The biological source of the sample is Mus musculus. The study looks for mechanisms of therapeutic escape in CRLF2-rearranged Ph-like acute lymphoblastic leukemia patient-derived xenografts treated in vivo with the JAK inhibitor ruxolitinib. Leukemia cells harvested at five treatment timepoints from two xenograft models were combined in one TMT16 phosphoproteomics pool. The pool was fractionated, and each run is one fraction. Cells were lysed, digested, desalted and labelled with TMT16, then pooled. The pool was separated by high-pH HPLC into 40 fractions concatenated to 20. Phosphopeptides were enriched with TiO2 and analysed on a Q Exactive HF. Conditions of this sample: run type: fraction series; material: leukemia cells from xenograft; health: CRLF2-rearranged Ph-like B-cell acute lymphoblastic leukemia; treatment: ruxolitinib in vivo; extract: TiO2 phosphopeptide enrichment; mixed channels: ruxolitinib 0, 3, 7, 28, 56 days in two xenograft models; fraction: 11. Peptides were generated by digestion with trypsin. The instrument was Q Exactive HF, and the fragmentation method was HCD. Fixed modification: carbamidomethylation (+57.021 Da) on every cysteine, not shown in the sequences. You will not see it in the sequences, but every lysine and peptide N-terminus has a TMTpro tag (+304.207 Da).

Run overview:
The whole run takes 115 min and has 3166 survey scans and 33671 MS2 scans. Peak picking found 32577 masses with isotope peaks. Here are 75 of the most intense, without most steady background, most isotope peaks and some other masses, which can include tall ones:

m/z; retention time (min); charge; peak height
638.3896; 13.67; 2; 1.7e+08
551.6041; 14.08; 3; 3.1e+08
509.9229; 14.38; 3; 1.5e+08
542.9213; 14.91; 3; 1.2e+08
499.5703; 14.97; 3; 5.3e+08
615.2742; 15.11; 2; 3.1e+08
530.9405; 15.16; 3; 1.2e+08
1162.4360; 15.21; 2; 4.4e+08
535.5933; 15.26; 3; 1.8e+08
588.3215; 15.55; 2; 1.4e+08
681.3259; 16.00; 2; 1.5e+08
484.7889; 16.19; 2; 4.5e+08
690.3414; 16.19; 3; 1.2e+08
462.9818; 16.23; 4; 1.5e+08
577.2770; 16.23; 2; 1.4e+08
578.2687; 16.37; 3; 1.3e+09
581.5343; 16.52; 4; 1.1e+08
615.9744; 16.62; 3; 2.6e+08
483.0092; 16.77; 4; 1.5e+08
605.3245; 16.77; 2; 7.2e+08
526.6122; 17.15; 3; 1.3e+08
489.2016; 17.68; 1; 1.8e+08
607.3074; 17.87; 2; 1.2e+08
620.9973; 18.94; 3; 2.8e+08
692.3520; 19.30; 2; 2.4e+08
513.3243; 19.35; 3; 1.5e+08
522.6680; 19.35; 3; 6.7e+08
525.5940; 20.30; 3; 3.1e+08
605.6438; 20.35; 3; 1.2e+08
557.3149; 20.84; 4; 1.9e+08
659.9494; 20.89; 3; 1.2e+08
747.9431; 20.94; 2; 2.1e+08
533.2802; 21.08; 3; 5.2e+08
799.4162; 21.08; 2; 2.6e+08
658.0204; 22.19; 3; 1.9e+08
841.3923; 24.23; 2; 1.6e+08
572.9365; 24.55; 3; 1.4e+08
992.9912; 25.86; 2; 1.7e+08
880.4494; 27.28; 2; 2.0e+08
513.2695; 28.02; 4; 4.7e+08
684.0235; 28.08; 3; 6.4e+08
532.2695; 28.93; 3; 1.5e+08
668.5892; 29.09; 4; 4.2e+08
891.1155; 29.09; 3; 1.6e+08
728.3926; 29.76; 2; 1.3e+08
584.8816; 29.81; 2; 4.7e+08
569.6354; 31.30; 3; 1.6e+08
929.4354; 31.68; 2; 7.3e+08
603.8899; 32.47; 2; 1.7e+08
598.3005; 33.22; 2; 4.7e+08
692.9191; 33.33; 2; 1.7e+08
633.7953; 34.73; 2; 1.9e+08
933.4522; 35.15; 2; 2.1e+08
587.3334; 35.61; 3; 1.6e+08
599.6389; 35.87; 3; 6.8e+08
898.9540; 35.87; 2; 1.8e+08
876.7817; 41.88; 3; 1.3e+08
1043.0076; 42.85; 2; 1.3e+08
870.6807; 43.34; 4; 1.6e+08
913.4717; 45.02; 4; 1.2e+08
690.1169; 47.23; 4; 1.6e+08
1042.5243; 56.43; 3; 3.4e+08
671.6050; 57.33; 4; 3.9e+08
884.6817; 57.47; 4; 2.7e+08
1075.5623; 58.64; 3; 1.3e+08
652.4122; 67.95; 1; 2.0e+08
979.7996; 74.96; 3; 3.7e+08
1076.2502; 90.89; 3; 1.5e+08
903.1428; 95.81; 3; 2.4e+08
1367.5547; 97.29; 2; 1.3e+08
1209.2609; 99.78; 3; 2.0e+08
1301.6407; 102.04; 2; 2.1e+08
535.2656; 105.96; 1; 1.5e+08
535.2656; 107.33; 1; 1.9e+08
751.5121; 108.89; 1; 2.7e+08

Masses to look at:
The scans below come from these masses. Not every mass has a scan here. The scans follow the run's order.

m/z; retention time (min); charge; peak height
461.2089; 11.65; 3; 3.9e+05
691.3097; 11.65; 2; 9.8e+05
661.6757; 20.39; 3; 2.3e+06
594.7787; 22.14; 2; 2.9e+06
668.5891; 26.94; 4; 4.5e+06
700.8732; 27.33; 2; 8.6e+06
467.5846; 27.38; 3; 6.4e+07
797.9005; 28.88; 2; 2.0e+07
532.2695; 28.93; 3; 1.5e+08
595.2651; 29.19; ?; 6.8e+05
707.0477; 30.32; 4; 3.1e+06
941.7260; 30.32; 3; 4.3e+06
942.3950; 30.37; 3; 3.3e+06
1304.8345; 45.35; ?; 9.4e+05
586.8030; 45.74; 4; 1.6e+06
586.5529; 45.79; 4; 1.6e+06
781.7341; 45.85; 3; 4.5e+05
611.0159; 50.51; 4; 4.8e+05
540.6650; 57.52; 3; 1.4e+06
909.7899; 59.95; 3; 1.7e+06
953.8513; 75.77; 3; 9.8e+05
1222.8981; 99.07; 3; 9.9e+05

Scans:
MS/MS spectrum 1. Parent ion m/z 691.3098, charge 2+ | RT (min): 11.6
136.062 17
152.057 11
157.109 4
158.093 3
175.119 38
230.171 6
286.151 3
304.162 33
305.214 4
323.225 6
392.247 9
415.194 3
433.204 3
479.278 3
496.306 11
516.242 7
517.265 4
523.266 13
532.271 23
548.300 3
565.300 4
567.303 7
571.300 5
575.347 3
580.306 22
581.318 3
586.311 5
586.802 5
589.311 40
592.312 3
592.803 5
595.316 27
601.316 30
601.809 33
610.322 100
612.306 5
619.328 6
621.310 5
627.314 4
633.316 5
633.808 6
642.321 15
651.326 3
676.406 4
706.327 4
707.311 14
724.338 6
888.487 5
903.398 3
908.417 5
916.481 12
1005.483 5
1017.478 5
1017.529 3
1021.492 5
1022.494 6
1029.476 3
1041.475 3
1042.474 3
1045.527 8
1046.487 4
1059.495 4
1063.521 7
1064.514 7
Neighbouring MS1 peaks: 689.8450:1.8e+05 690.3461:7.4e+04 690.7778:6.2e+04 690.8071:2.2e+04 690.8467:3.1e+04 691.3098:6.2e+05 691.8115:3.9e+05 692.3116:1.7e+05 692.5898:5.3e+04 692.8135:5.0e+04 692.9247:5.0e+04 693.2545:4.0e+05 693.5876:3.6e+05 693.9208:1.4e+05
Fragment annotation:
175.12	y1 +R
304.16	y2 +E
433.20	y3 +E
392.25	b1 +S
479.28	b2 +S
157.11	y1-H2O
158.09	y1-NH3
286.15	y2-H2O
415.19	y3-H2O
516.24	y4-CH4SO
548.30	b3-H3PO4
642.32	precursor-H3PO4^2+
305.21	tag ion
Leading candidate: SSS(ph)RM(ox)EER
How sure: strong
Other possibilities: SS(ph)SRM(ox)EER (very weak)
Positional isomers that this scan does not fully resolve.

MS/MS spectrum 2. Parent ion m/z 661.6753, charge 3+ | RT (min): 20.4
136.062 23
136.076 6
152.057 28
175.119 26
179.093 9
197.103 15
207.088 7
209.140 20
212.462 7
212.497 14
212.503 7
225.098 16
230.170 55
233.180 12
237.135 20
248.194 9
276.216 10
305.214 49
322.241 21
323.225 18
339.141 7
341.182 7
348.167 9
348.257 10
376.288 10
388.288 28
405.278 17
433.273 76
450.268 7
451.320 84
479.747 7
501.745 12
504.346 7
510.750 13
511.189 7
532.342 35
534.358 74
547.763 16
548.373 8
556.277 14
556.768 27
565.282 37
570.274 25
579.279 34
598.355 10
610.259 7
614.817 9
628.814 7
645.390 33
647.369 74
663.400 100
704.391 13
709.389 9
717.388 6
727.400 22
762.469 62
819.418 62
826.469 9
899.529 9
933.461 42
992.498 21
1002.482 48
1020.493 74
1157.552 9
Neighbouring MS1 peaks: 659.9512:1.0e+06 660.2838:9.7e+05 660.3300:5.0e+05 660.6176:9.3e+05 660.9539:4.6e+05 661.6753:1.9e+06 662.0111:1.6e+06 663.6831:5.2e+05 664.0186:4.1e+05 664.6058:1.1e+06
Fragment annotation:
451.32	y1 +K
598.36	y2 +M(ox)
727.40	y3 +E
826.47	y4 +V
433.27	b1 +Q
532.34	b2 +V
647.37	b3 +D
704.39	b4 +G
819.42	b5 +D
933.46	b6 +N
1020.49	b7 +S
1157.55	b8 +H
579.28	b8^2+
628.81	b9^2+ +V
534.36	y2-CH4SO
663.40	y3-CH4SO
709.39	y3-H2O
762.47	y4-CH4SO
899.53	y5-CH4SO
1002.48	b7-H2O
570.27	b8-H2O^2+
405.28	a1
504.35	a2
992.50	a7
197.10	int(SH-CO)
207.09	int(SH-H2O)
209.14	int(HV-CO)
225.10	int(SH)
237.14	int(HV)
339.14	int(NSH)
305.21	tag ion
Leading candidate: QVDGDNSHVEM(ox)K
How sure: very strong

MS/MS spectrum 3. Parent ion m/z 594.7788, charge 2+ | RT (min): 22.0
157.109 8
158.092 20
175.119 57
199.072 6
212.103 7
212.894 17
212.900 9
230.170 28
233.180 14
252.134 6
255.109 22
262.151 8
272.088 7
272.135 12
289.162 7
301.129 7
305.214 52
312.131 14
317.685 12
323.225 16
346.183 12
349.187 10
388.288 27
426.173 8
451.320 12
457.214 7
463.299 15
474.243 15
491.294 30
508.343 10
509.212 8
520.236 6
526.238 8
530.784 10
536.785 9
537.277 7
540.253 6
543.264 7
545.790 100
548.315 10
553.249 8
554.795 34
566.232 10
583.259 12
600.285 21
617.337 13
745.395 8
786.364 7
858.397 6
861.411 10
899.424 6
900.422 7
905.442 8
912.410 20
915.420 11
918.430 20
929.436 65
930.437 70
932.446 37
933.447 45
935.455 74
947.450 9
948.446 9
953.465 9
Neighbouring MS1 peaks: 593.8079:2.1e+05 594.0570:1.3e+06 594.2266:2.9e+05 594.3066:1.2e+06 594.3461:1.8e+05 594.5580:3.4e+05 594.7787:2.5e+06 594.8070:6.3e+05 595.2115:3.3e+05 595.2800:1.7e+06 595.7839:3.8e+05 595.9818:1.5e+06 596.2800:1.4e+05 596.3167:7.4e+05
Fragment annotation:
175.12	y1 +R
289.16	y2 +N
346.18	y3 +G
474.24	y4 +Q
491.29	b1 +W
548.32	b2 +G
157.11	y1-H2O
158.09	y1-NH3
272.14	y2-NH3
457.21	y4-NH3
543.26	y5-H3PO4
600.29	y6-H3PO4
617.34	b3-H3PO4
745.40	b4-H3PO4
463.30	a1
545.79	precursor-H3PO4^2+
305.21	tag ion
Leading candidate: WGS(ph)QGNR
How sure: very strong

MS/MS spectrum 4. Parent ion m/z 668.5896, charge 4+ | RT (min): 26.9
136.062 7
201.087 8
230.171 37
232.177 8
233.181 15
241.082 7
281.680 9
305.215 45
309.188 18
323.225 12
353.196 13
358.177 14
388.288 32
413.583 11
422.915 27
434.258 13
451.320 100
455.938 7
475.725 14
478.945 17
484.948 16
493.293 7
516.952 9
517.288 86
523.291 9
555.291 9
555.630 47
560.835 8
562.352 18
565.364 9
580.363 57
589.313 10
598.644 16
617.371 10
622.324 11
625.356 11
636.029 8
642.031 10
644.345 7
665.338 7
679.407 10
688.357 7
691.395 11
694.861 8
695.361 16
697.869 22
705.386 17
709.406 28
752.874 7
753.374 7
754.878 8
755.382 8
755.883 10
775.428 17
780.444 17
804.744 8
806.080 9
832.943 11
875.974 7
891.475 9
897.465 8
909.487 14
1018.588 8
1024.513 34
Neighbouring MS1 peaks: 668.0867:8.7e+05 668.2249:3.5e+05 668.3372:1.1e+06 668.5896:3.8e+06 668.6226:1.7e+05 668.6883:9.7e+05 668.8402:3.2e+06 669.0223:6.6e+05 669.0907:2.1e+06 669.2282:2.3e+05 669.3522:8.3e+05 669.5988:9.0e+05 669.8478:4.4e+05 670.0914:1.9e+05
Fragment annotation:
451.32	y1 +K
580.36	y2 +E
709.41	y3 +E
780.44	y4 +A
909.49	y5 +E
1024.51	y6 +D
434.26	b1 +E
705.39	b3 +RD
353.20	b3^2+
422.92	b5^3+ +KE
455.94	b6^3+ +V
562.35	y2-H2O
281.68	y2-H2O^2+
691.40	y3-H2O
891.48	y5-H2O
688.36	b3-NH3
560.84	b4-NH3^2+
625.36	b5-NH3^2+
775.43	b8-H3PO4^2+
832.94	b9-H3PO4^2+
897.47	b10-H3PO4^2+
201.09	int(EA)
305.22	tag ion
Leading candidate: ERDKEVS(ph)DDEAEEK
How sure: very strong

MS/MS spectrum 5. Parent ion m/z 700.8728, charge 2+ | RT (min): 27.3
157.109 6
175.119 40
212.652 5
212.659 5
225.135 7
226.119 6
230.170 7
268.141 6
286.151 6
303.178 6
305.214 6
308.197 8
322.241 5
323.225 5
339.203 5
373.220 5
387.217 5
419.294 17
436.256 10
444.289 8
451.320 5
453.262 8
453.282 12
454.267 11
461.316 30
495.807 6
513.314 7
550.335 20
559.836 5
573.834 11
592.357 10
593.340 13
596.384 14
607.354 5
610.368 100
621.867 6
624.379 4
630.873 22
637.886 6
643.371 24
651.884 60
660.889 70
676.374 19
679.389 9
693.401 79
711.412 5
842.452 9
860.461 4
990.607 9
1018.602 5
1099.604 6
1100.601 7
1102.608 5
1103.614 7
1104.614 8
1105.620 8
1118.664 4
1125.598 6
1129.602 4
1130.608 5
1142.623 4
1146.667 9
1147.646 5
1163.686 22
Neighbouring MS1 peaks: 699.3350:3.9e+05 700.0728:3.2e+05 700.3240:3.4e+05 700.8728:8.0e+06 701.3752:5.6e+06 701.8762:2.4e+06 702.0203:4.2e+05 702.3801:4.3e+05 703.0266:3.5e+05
Fragment annotation:
175.12	y1 +R
303.18	y2 +Q
513.31	y4 +PI
610.37	y5 +P
461.32	b1 +R
624.38	b2 +Y
157.11	y1-H2O
286.15	y2-NH3
593.34	y5-NH3
679.39	y6-H3PO4
842.45	y7-H3PO4
607.35	b2-NH3
693.40	b3-H3PO4
596.38	a2
651.88	precursor-H3PO4^2+
308.20	int(PPI)
339.20	int(PIQ)
436.26	int(PPIQ)
305.21	tag ion
Leading candidate: RYS(ph)PPIQR
How sure: very strong

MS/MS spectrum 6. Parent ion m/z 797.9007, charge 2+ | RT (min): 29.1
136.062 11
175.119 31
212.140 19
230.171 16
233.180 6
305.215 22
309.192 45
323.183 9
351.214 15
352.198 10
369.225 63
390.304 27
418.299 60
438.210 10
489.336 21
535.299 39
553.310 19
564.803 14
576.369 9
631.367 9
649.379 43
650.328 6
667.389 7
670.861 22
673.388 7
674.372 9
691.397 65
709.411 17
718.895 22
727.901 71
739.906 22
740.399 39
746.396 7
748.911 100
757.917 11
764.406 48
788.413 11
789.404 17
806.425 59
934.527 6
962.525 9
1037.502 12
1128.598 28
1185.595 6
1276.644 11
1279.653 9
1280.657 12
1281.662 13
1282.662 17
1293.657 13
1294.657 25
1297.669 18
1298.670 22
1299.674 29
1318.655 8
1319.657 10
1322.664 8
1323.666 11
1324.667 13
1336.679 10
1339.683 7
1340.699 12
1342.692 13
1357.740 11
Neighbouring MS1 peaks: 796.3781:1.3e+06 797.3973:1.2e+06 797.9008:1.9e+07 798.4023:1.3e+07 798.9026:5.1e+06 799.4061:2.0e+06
Fragment annotation:
175.12	y1 +R
369.23	y3 +PP
418.30	b1 +L
489.34	b2 +A
576.37	b3 +S
691.40	b4 +D
806.43	b5 +D
962.53	b6 +R
351.21	y3-H2O
352.20	y3-NH3
535.30	y5-H3PO4
673.39	b4-H2O
788.41	b5-H2O
1128.60	b8-H3PO4
564.80	b8-H3PO4^2+
390.30	a1
934.53	a6
748.91	precursor-H3PO4^2+
305.22	tag ion
Leading candidate: LASDDRPS(ph)PPR
How sure: very strong

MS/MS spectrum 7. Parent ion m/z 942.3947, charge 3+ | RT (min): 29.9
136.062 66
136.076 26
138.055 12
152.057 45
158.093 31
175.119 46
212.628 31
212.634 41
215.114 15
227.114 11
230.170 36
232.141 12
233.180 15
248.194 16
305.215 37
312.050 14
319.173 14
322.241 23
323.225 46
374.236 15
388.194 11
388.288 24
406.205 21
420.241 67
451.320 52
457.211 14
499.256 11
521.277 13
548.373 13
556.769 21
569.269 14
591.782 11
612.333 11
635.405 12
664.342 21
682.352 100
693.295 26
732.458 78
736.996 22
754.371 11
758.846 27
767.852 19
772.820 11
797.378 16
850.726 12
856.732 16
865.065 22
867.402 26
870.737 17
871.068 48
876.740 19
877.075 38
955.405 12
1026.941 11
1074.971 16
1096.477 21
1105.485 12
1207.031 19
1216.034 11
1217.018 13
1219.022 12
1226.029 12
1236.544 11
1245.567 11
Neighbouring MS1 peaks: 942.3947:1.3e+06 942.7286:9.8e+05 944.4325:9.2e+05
Fragment annotation:
175.12	y1 +R
232.14	y2 +G
319.17	y3 +S
406.21	y4 +S
569.27	y5 +Y
682.35	y6 +L
797.38	y7 +D
772.82	y13^2+
420.24	b1 +D
754.37	b5
499.26	b7^2+ +SR
556.77	b8^2+ +D
158.09	y1-NH3
215.11	y2-NH3
388.19	y4-H2O
664.34	y6-H2O
612.33	a3
136.08	imm. Y
305.22	tag ion
Leading candidate: DGYGGSRDS(ph)YSSSRS(ph)DLYSSGR isolated at M+2
How sure: very weak
Other possibilities: DGYGGSRDSYSS(ph)SRS(ph)DLYSSGR isolated at M+2 (very weak); DGYGGSRDSYSSS(ph)RS(ph)DLYSSGR isolated at M+2 (very weak); DGYGGSRDSYS(ph)SSRS(ph)DLYSSGR isolated at M+2 (very weak)
Positional isomers that this scan does not fully resolve.

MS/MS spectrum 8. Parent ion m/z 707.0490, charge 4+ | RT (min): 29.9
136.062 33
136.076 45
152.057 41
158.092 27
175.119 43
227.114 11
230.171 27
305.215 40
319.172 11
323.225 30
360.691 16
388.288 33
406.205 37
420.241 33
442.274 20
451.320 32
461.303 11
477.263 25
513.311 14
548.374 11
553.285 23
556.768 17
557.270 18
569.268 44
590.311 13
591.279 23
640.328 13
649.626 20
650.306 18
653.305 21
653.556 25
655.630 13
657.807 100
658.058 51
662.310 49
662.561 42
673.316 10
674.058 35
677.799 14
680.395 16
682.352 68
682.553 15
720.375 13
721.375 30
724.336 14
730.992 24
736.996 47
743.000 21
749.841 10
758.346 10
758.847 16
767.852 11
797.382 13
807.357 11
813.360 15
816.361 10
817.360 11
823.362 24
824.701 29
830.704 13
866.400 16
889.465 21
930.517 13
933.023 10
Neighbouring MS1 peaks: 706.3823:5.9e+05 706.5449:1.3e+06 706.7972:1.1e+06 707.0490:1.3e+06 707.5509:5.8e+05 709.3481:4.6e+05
Fragment annotation:
175.12	y1 +R
319.17	y3 +SG
406.21	y4 +S
569.27	y5 +Y
682.35	y6 +L
797.38	y7 +D
420.24	b1 +D
477.26	b2 +G
640.33	b3 +Y
556.77	b8^2+
158.09	y1-NH3
866.40	y8-H3PO4
591.28	b9-H3PO4^2+
136.08	imm. Y
305.22	tag ion
557.27	b8^2+ M+1
Leading candidate: DGYGGSRDS(ph)YSSSRS(ph)DLYSSGR isolated at M+2
How sure: weak
Other possibilities: DGYGGSRDS(ph)YSS(ph)SRSDLYSSGR isolated at M+2 (very weak); DGYGGSRDS(ph)YSSS(ph)RSDLYSSGR isolated at M+2 (very weak); DGYGGS(ph)RDSYSSSRS(ph)DLYSSGR isolated at M+2 (very weak)
Positional isomers that this scan does not fully resolve.

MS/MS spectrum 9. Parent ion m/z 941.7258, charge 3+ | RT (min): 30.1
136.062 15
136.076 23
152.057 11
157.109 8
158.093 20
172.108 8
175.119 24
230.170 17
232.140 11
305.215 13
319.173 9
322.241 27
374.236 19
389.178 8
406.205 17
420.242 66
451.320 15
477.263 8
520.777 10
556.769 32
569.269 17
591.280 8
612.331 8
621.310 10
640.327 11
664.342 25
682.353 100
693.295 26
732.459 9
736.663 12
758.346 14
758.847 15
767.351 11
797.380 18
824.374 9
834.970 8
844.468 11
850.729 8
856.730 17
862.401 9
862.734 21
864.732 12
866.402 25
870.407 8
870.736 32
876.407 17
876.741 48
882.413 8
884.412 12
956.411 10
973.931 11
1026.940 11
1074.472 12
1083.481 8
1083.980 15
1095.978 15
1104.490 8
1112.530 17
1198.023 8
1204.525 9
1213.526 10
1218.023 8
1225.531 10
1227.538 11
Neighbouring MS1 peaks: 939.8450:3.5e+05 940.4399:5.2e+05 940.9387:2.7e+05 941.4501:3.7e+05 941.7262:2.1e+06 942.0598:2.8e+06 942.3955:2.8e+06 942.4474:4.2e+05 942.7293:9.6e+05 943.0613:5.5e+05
Fragment annotation:
175.12	y1 +R
232.14	y2 +G
319.17	y3 +S
406.21	y4 +S
569.27	y5 +Y
682.35	y6 +L
797.38	y7 +D
884.41	y8 +S
420.24	b1 +D
477.26	b2 +G
640.33	b3 +Y
1112.53	b8
556.77	b8^2+
157.11	y1-H2O
158.09	y1-NH3
389.18	y4-NH3
664.34	y6-H2O
866.40	y8-H2O
591.28	b9-H3PO4^2+
612.33	a3
136.08	imm. Y
305.22	tag ion
Leading candidate: DGYGGSRDS(ph)YSSS(ph)RSDLYSSGR
How sure: very weak
Other possibilities: DGYGGSRDS(ph)YSS(ph)SRSDLYSSGR (very weak); DGYGGSRDS(ph)YS(ph)SSRSDLYSSGR (very weak); DGYGGSRDS(ph)Y(ph)SSSRSDLYSSGR (very weak)
Positional isomers that this scan does not fully resolve.

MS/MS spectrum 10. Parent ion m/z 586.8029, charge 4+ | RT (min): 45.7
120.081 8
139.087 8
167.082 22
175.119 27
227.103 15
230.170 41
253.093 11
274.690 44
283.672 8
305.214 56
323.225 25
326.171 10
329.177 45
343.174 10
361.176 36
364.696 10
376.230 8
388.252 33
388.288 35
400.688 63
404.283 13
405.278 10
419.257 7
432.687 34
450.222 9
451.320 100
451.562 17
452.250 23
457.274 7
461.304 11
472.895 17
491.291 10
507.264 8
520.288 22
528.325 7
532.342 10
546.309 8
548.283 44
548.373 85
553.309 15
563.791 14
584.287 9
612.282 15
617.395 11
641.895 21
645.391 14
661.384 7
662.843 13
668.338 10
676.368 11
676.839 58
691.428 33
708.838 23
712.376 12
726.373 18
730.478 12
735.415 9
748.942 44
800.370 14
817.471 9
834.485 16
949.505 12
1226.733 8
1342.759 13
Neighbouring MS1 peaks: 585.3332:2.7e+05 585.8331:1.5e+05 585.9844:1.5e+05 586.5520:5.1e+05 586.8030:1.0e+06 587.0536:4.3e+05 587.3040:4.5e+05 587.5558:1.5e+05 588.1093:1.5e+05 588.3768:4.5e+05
Fragment annotation:
451.32	y1 +K
548.37	y2 +P
274.69	y2^2+
452.25	b1 +M(ox)
612.28	b2 +C
432.69	b4^2+ +HD
708.84	b9^2+
472.90	b9^3+
617.40	y3-H3PO4
730.48	y4-H3PO4
528.33	y7-H3PO4^2+
641.90	y9-H3PO4^2+
691.43	y10-H3PO4^2+
748.94	y11-H3PO4^2+
817.47	y12-H3PO4^2+
548.28	b2-CH4SO
800.37	b4-CH4SO
584.29	a2
326.17	int(PEV)
305.21	tag ion
Leading candidate: M(ox)CHDVARPEVLS(ph)PK isolated at M+1
How sure: very strong

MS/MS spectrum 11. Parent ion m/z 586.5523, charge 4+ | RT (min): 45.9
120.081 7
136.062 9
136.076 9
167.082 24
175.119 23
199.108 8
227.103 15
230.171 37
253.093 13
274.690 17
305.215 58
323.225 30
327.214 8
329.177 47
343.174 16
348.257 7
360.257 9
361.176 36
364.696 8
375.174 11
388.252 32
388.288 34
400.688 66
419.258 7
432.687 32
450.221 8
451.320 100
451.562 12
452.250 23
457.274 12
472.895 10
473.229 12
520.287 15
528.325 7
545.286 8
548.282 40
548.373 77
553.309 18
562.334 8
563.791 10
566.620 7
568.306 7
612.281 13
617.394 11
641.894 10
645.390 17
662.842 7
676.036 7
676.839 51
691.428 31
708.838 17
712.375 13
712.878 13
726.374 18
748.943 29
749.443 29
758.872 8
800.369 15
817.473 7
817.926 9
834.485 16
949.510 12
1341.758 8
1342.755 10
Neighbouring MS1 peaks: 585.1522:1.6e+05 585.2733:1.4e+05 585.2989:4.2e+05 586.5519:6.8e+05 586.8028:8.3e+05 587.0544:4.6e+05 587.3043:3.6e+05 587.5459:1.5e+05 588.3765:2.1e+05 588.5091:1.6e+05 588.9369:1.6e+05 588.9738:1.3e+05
Fragment annotation:
451.32	y1 +K
548.37	y2 +P
274.69	y2^2+
452.25	b1 +M(ox)
612.28	b2 +C
375.17	b3^2+ +H
432.69	b4^2+ +D
708.84	b9^2+
472.90	b9^3+
617.39	y3-H3PO4
528.33	y7-H3PO4^2+
568.31	y7-H2O^2+
641.89	y9-H3PO4^2+
691.43	y10-H3PO4^2+
748.94	y11-H3PO4^2+
817.47	y12-H3PO4^2+
548.28	b2-CH4SO
800.37	b4-CH4SO
327.21	int(VAR)
305.22	tag ion
473.23	b9^3+ M+1
749.44	y11-H3PO4^2+ M+1
Leading candidate: M(ox)CHDVARPEVLS(ph)PK
How sure: very strong

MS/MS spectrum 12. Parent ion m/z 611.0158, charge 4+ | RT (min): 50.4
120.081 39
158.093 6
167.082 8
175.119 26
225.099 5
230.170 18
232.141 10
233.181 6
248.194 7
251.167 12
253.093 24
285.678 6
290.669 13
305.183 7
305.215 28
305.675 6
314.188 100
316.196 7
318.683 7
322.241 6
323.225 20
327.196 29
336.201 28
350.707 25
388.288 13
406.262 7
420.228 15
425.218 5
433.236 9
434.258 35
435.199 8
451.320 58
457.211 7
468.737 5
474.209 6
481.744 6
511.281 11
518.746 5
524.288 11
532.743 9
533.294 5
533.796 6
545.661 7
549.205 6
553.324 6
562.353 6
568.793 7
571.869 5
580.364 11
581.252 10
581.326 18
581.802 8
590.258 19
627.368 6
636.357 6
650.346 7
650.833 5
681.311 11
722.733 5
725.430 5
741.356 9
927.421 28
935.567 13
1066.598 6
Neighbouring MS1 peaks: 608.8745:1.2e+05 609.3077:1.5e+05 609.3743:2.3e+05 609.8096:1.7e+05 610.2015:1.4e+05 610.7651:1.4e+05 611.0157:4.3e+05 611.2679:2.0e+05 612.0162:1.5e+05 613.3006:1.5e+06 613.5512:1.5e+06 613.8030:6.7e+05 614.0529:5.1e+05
Fragment annotation:
175.12	y1 +R
232.14	y2 +G
251.17	y4^2+ +LR
434.26	b1 +E
581.33	b2 +F
741.36	b3 +C
927.42	b5 +AD
532.74	b6^2+ +H
590.26	b7^2+ +D
158.09	y1-NH3
285.68	y5-H3PO4^2+
336.20	y6-H3PO4^2+
581.25	b7-H2O^2+
681.31	b9-H3PO4^2+
406.26	a1
120.08	imm. F
305.22	tag ion
Leading candidate: EFCADHDIS(ph)PDTS(ph)LRGR isolated at M+1
How sure: strong

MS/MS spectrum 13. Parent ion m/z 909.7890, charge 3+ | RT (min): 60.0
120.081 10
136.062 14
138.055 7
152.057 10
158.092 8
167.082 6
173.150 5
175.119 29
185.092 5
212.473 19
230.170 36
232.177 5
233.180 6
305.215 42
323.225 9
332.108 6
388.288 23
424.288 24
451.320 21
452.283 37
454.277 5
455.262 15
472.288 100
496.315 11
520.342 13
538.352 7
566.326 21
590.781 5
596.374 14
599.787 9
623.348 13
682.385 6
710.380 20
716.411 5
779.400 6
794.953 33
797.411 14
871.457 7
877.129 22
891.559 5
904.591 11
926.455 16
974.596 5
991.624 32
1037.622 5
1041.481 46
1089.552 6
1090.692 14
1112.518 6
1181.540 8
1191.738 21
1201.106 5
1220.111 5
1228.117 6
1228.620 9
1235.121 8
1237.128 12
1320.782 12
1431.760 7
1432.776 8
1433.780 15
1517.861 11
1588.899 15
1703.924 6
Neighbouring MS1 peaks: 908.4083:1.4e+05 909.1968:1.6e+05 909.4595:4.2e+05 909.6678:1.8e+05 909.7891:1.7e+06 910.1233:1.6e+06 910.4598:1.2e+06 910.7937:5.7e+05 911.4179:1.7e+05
Fragment annotation:
175.12	y1 +R
472.29	y4 +PSL
904.59	y5 +K
991.62	y6 +S
496.32	y6^2+
1090.69	y7 +V
1191.74	y8 +T
596.37	y8^2+
1320.78	y9 +E
452.28	b1 +F
566.33	b2 +N
623.35	b3 +G
710.38	b4 +S
797.41	b5 +S
926.46	b6 +E
1041.48	b7 +D
1112.52	b8 +A
158.09	y1-NH3
454.28	y4-H2O
455.26	y4-NH3
974.60	y6-NH3
716.41	y10-NH3^2+
1517.86	y11-H3PO4
1588.90	y12-H3PO4
794.95	y12-H3PO4^2+
1703.92	y13-H3PO4
1089.55	y18-H3PO4^2+
779.40	b5-H2O
1181.54	b9-H3PO4
424.29	a1
682.39	a4
877.13	precursor-H3PO4^3+
167.08	int(PS-H2O)
185.09	int(PS)
332.11	int(SED)
520.34	int(SK)
120.08	imm. F
305.22	tag ion
Leading candidate: FNGSSEDAS(ph)QETVSKPSLR
How sure: very strong

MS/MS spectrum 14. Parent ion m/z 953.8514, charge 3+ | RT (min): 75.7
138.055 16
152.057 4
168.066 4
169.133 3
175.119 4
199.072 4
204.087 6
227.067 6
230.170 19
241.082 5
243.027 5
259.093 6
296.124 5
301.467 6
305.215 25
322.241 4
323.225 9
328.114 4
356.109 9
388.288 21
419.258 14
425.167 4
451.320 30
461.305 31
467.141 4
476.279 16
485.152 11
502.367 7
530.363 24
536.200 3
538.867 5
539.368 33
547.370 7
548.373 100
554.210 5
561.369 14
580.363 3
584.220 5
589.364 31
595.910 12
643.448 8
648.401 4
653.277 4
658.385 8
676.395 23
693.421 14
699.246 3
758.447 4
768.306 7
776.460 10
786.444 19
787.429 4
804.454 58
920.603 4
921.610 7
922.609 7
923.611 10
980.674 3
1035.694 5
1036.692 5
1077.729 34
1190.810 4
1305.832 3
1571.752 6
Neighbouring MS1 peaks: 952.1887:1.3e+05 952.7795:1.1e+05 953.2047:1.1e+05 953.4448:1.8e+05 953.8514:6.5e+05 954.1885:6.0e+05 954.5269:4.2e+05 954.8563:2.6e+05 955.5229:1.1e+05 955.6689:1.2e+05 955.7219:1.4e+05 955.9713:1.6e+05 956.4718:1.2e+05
Fragment annotation:
451.32	y1 +K
548.37	y2 +P
980.67	y3 +K
1077.73	y4 +P
539.37	y4^2+
1190.81	y5 +I
595.91	y5^2+
1305.83	y6 +D
419.26	b1 +N
476.28	b2 +G
589.36	b3 +L
676.40	b4 +S
804.45	b5 +Q
530.36	y2-H2O
658.39	b4-H2O
786.44	b5-H2O
787.43	b5-NH3
1571.75	b12-H3PO4
561.37	a3
648.40	a4
776.46	a5
241.08	int(EE-H2O)
259.09	int(EE)
643.45	int(IPK)
305.22	tag ion
Leading candidate: NGLSQPS(ph)EEEVDIPKPK
How sure: very strong

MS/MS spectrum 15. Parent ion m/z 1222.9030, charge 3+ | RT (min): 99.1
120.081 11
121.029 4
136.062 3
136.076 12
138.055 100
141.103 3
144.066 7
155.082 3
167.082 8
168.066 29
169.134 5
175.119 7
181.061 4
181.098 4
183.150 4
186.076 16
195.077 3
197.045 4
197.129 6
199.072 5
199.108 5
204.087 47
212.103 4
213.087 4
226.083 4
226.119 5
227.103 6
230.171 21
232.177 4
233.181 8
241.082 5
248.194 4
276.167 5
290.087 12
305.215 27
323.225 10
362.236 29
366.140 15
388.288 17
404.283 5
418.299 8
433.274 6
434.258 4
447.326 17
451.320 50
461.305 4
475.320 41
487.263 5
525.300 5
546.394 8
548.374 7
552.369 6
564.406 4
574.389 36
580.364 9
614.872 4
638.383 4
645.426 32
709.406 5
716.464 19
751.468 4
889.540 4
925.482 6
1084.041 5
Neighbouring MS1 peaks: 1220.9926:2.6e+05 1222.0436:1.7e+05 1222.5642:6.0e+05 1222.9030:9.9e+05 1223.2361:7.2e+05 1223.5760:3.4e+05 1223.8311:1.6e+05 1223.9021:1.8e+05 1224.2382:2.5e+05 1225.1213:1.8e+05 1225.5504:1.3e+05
Fragment annotation:
451.32	y1 +K
580.36	y2 +E
709.41	y3 +E
925.48	y5 +SE
362.24	b1 +G
475.32	b2 +L
574.39	b3 +V
645.43	b4 +A
716.46	b5 +A
447.33	a2
546.39	a3
136.08	imm. Y
305.22	tag ion
Leading candidate: GLVAAYS(ph)GDS(ph)DNEEELVERLESEEEK isolated at M+1
How sure: very weak
Other possibilities: GLVAAY(ph)S(ph)GDSDNEEELVERLESEEEK isolated at M+1 (very weak); GLVAAY(ph)SGDS(ph)DNEEELVERLESEEEK isolated at M+1 (very weak)
Positional isomers that this scan does not fully resolve.

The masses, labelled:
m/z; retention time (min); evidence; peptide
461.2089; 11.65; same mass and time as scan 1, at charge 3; SSS(ph)RM(ox)EER (site uncertain)
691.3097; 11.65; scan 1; SSS(ph)RM(ox)EER (site uncertain)
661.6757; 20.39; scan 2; QVDGDNSHVEM(ox)K
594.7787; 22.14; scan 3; WGS(ph)QGNR
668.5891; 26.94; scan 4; ERDKEVS(ph)DDEAEEK
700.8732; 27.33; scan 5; RYS(ph)PPIQR
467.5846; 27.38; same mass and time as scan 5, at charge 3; RYS(ph)PPIQR
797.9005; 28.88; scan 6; LASDDRPS(ph)PPR
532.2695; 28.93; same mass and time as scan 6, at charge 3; LASDDRPS(ph)PPR
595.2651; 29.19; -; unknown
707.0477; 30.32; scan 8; DGYGGSRDS(ph)YSSSRS(ph)DLYSSGR isolated at M+2 (only a guess)
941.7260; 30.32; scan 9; DGYGGSRDS(ph)YSSS(ph)RSDLYSSGR (only a guess)
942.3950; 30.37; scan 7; DGYGGSRDS(ph)YSSSRS(ph)DLYSSGR isolated at M+2 (only a guess)
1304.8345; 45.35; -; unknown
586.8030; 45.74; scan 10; M(ox)CHDVARPEVLS(ph)PK isolated at M+1
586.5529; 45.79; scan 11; M(ox)CHDVARPEVLS(ph)PK
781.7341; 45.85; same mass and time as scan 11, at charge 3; M(ox)CHDVARPEVLS(ph)PK
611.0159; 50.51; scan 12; EFCADHDIS(ph)PDTS(ph)LRGR isolated at M+1
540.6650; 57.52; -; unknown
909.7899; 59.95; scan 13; FNGSSEDAS(ph)QETVSKPSLR
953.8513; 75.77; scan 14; NGLSQPS(ph)EEEVDIPKPK
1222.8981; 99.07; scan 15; GLVAAYS(ph)GDS(ph)DNEEELVERLESEEEK isolated at M+1 (site uncertain)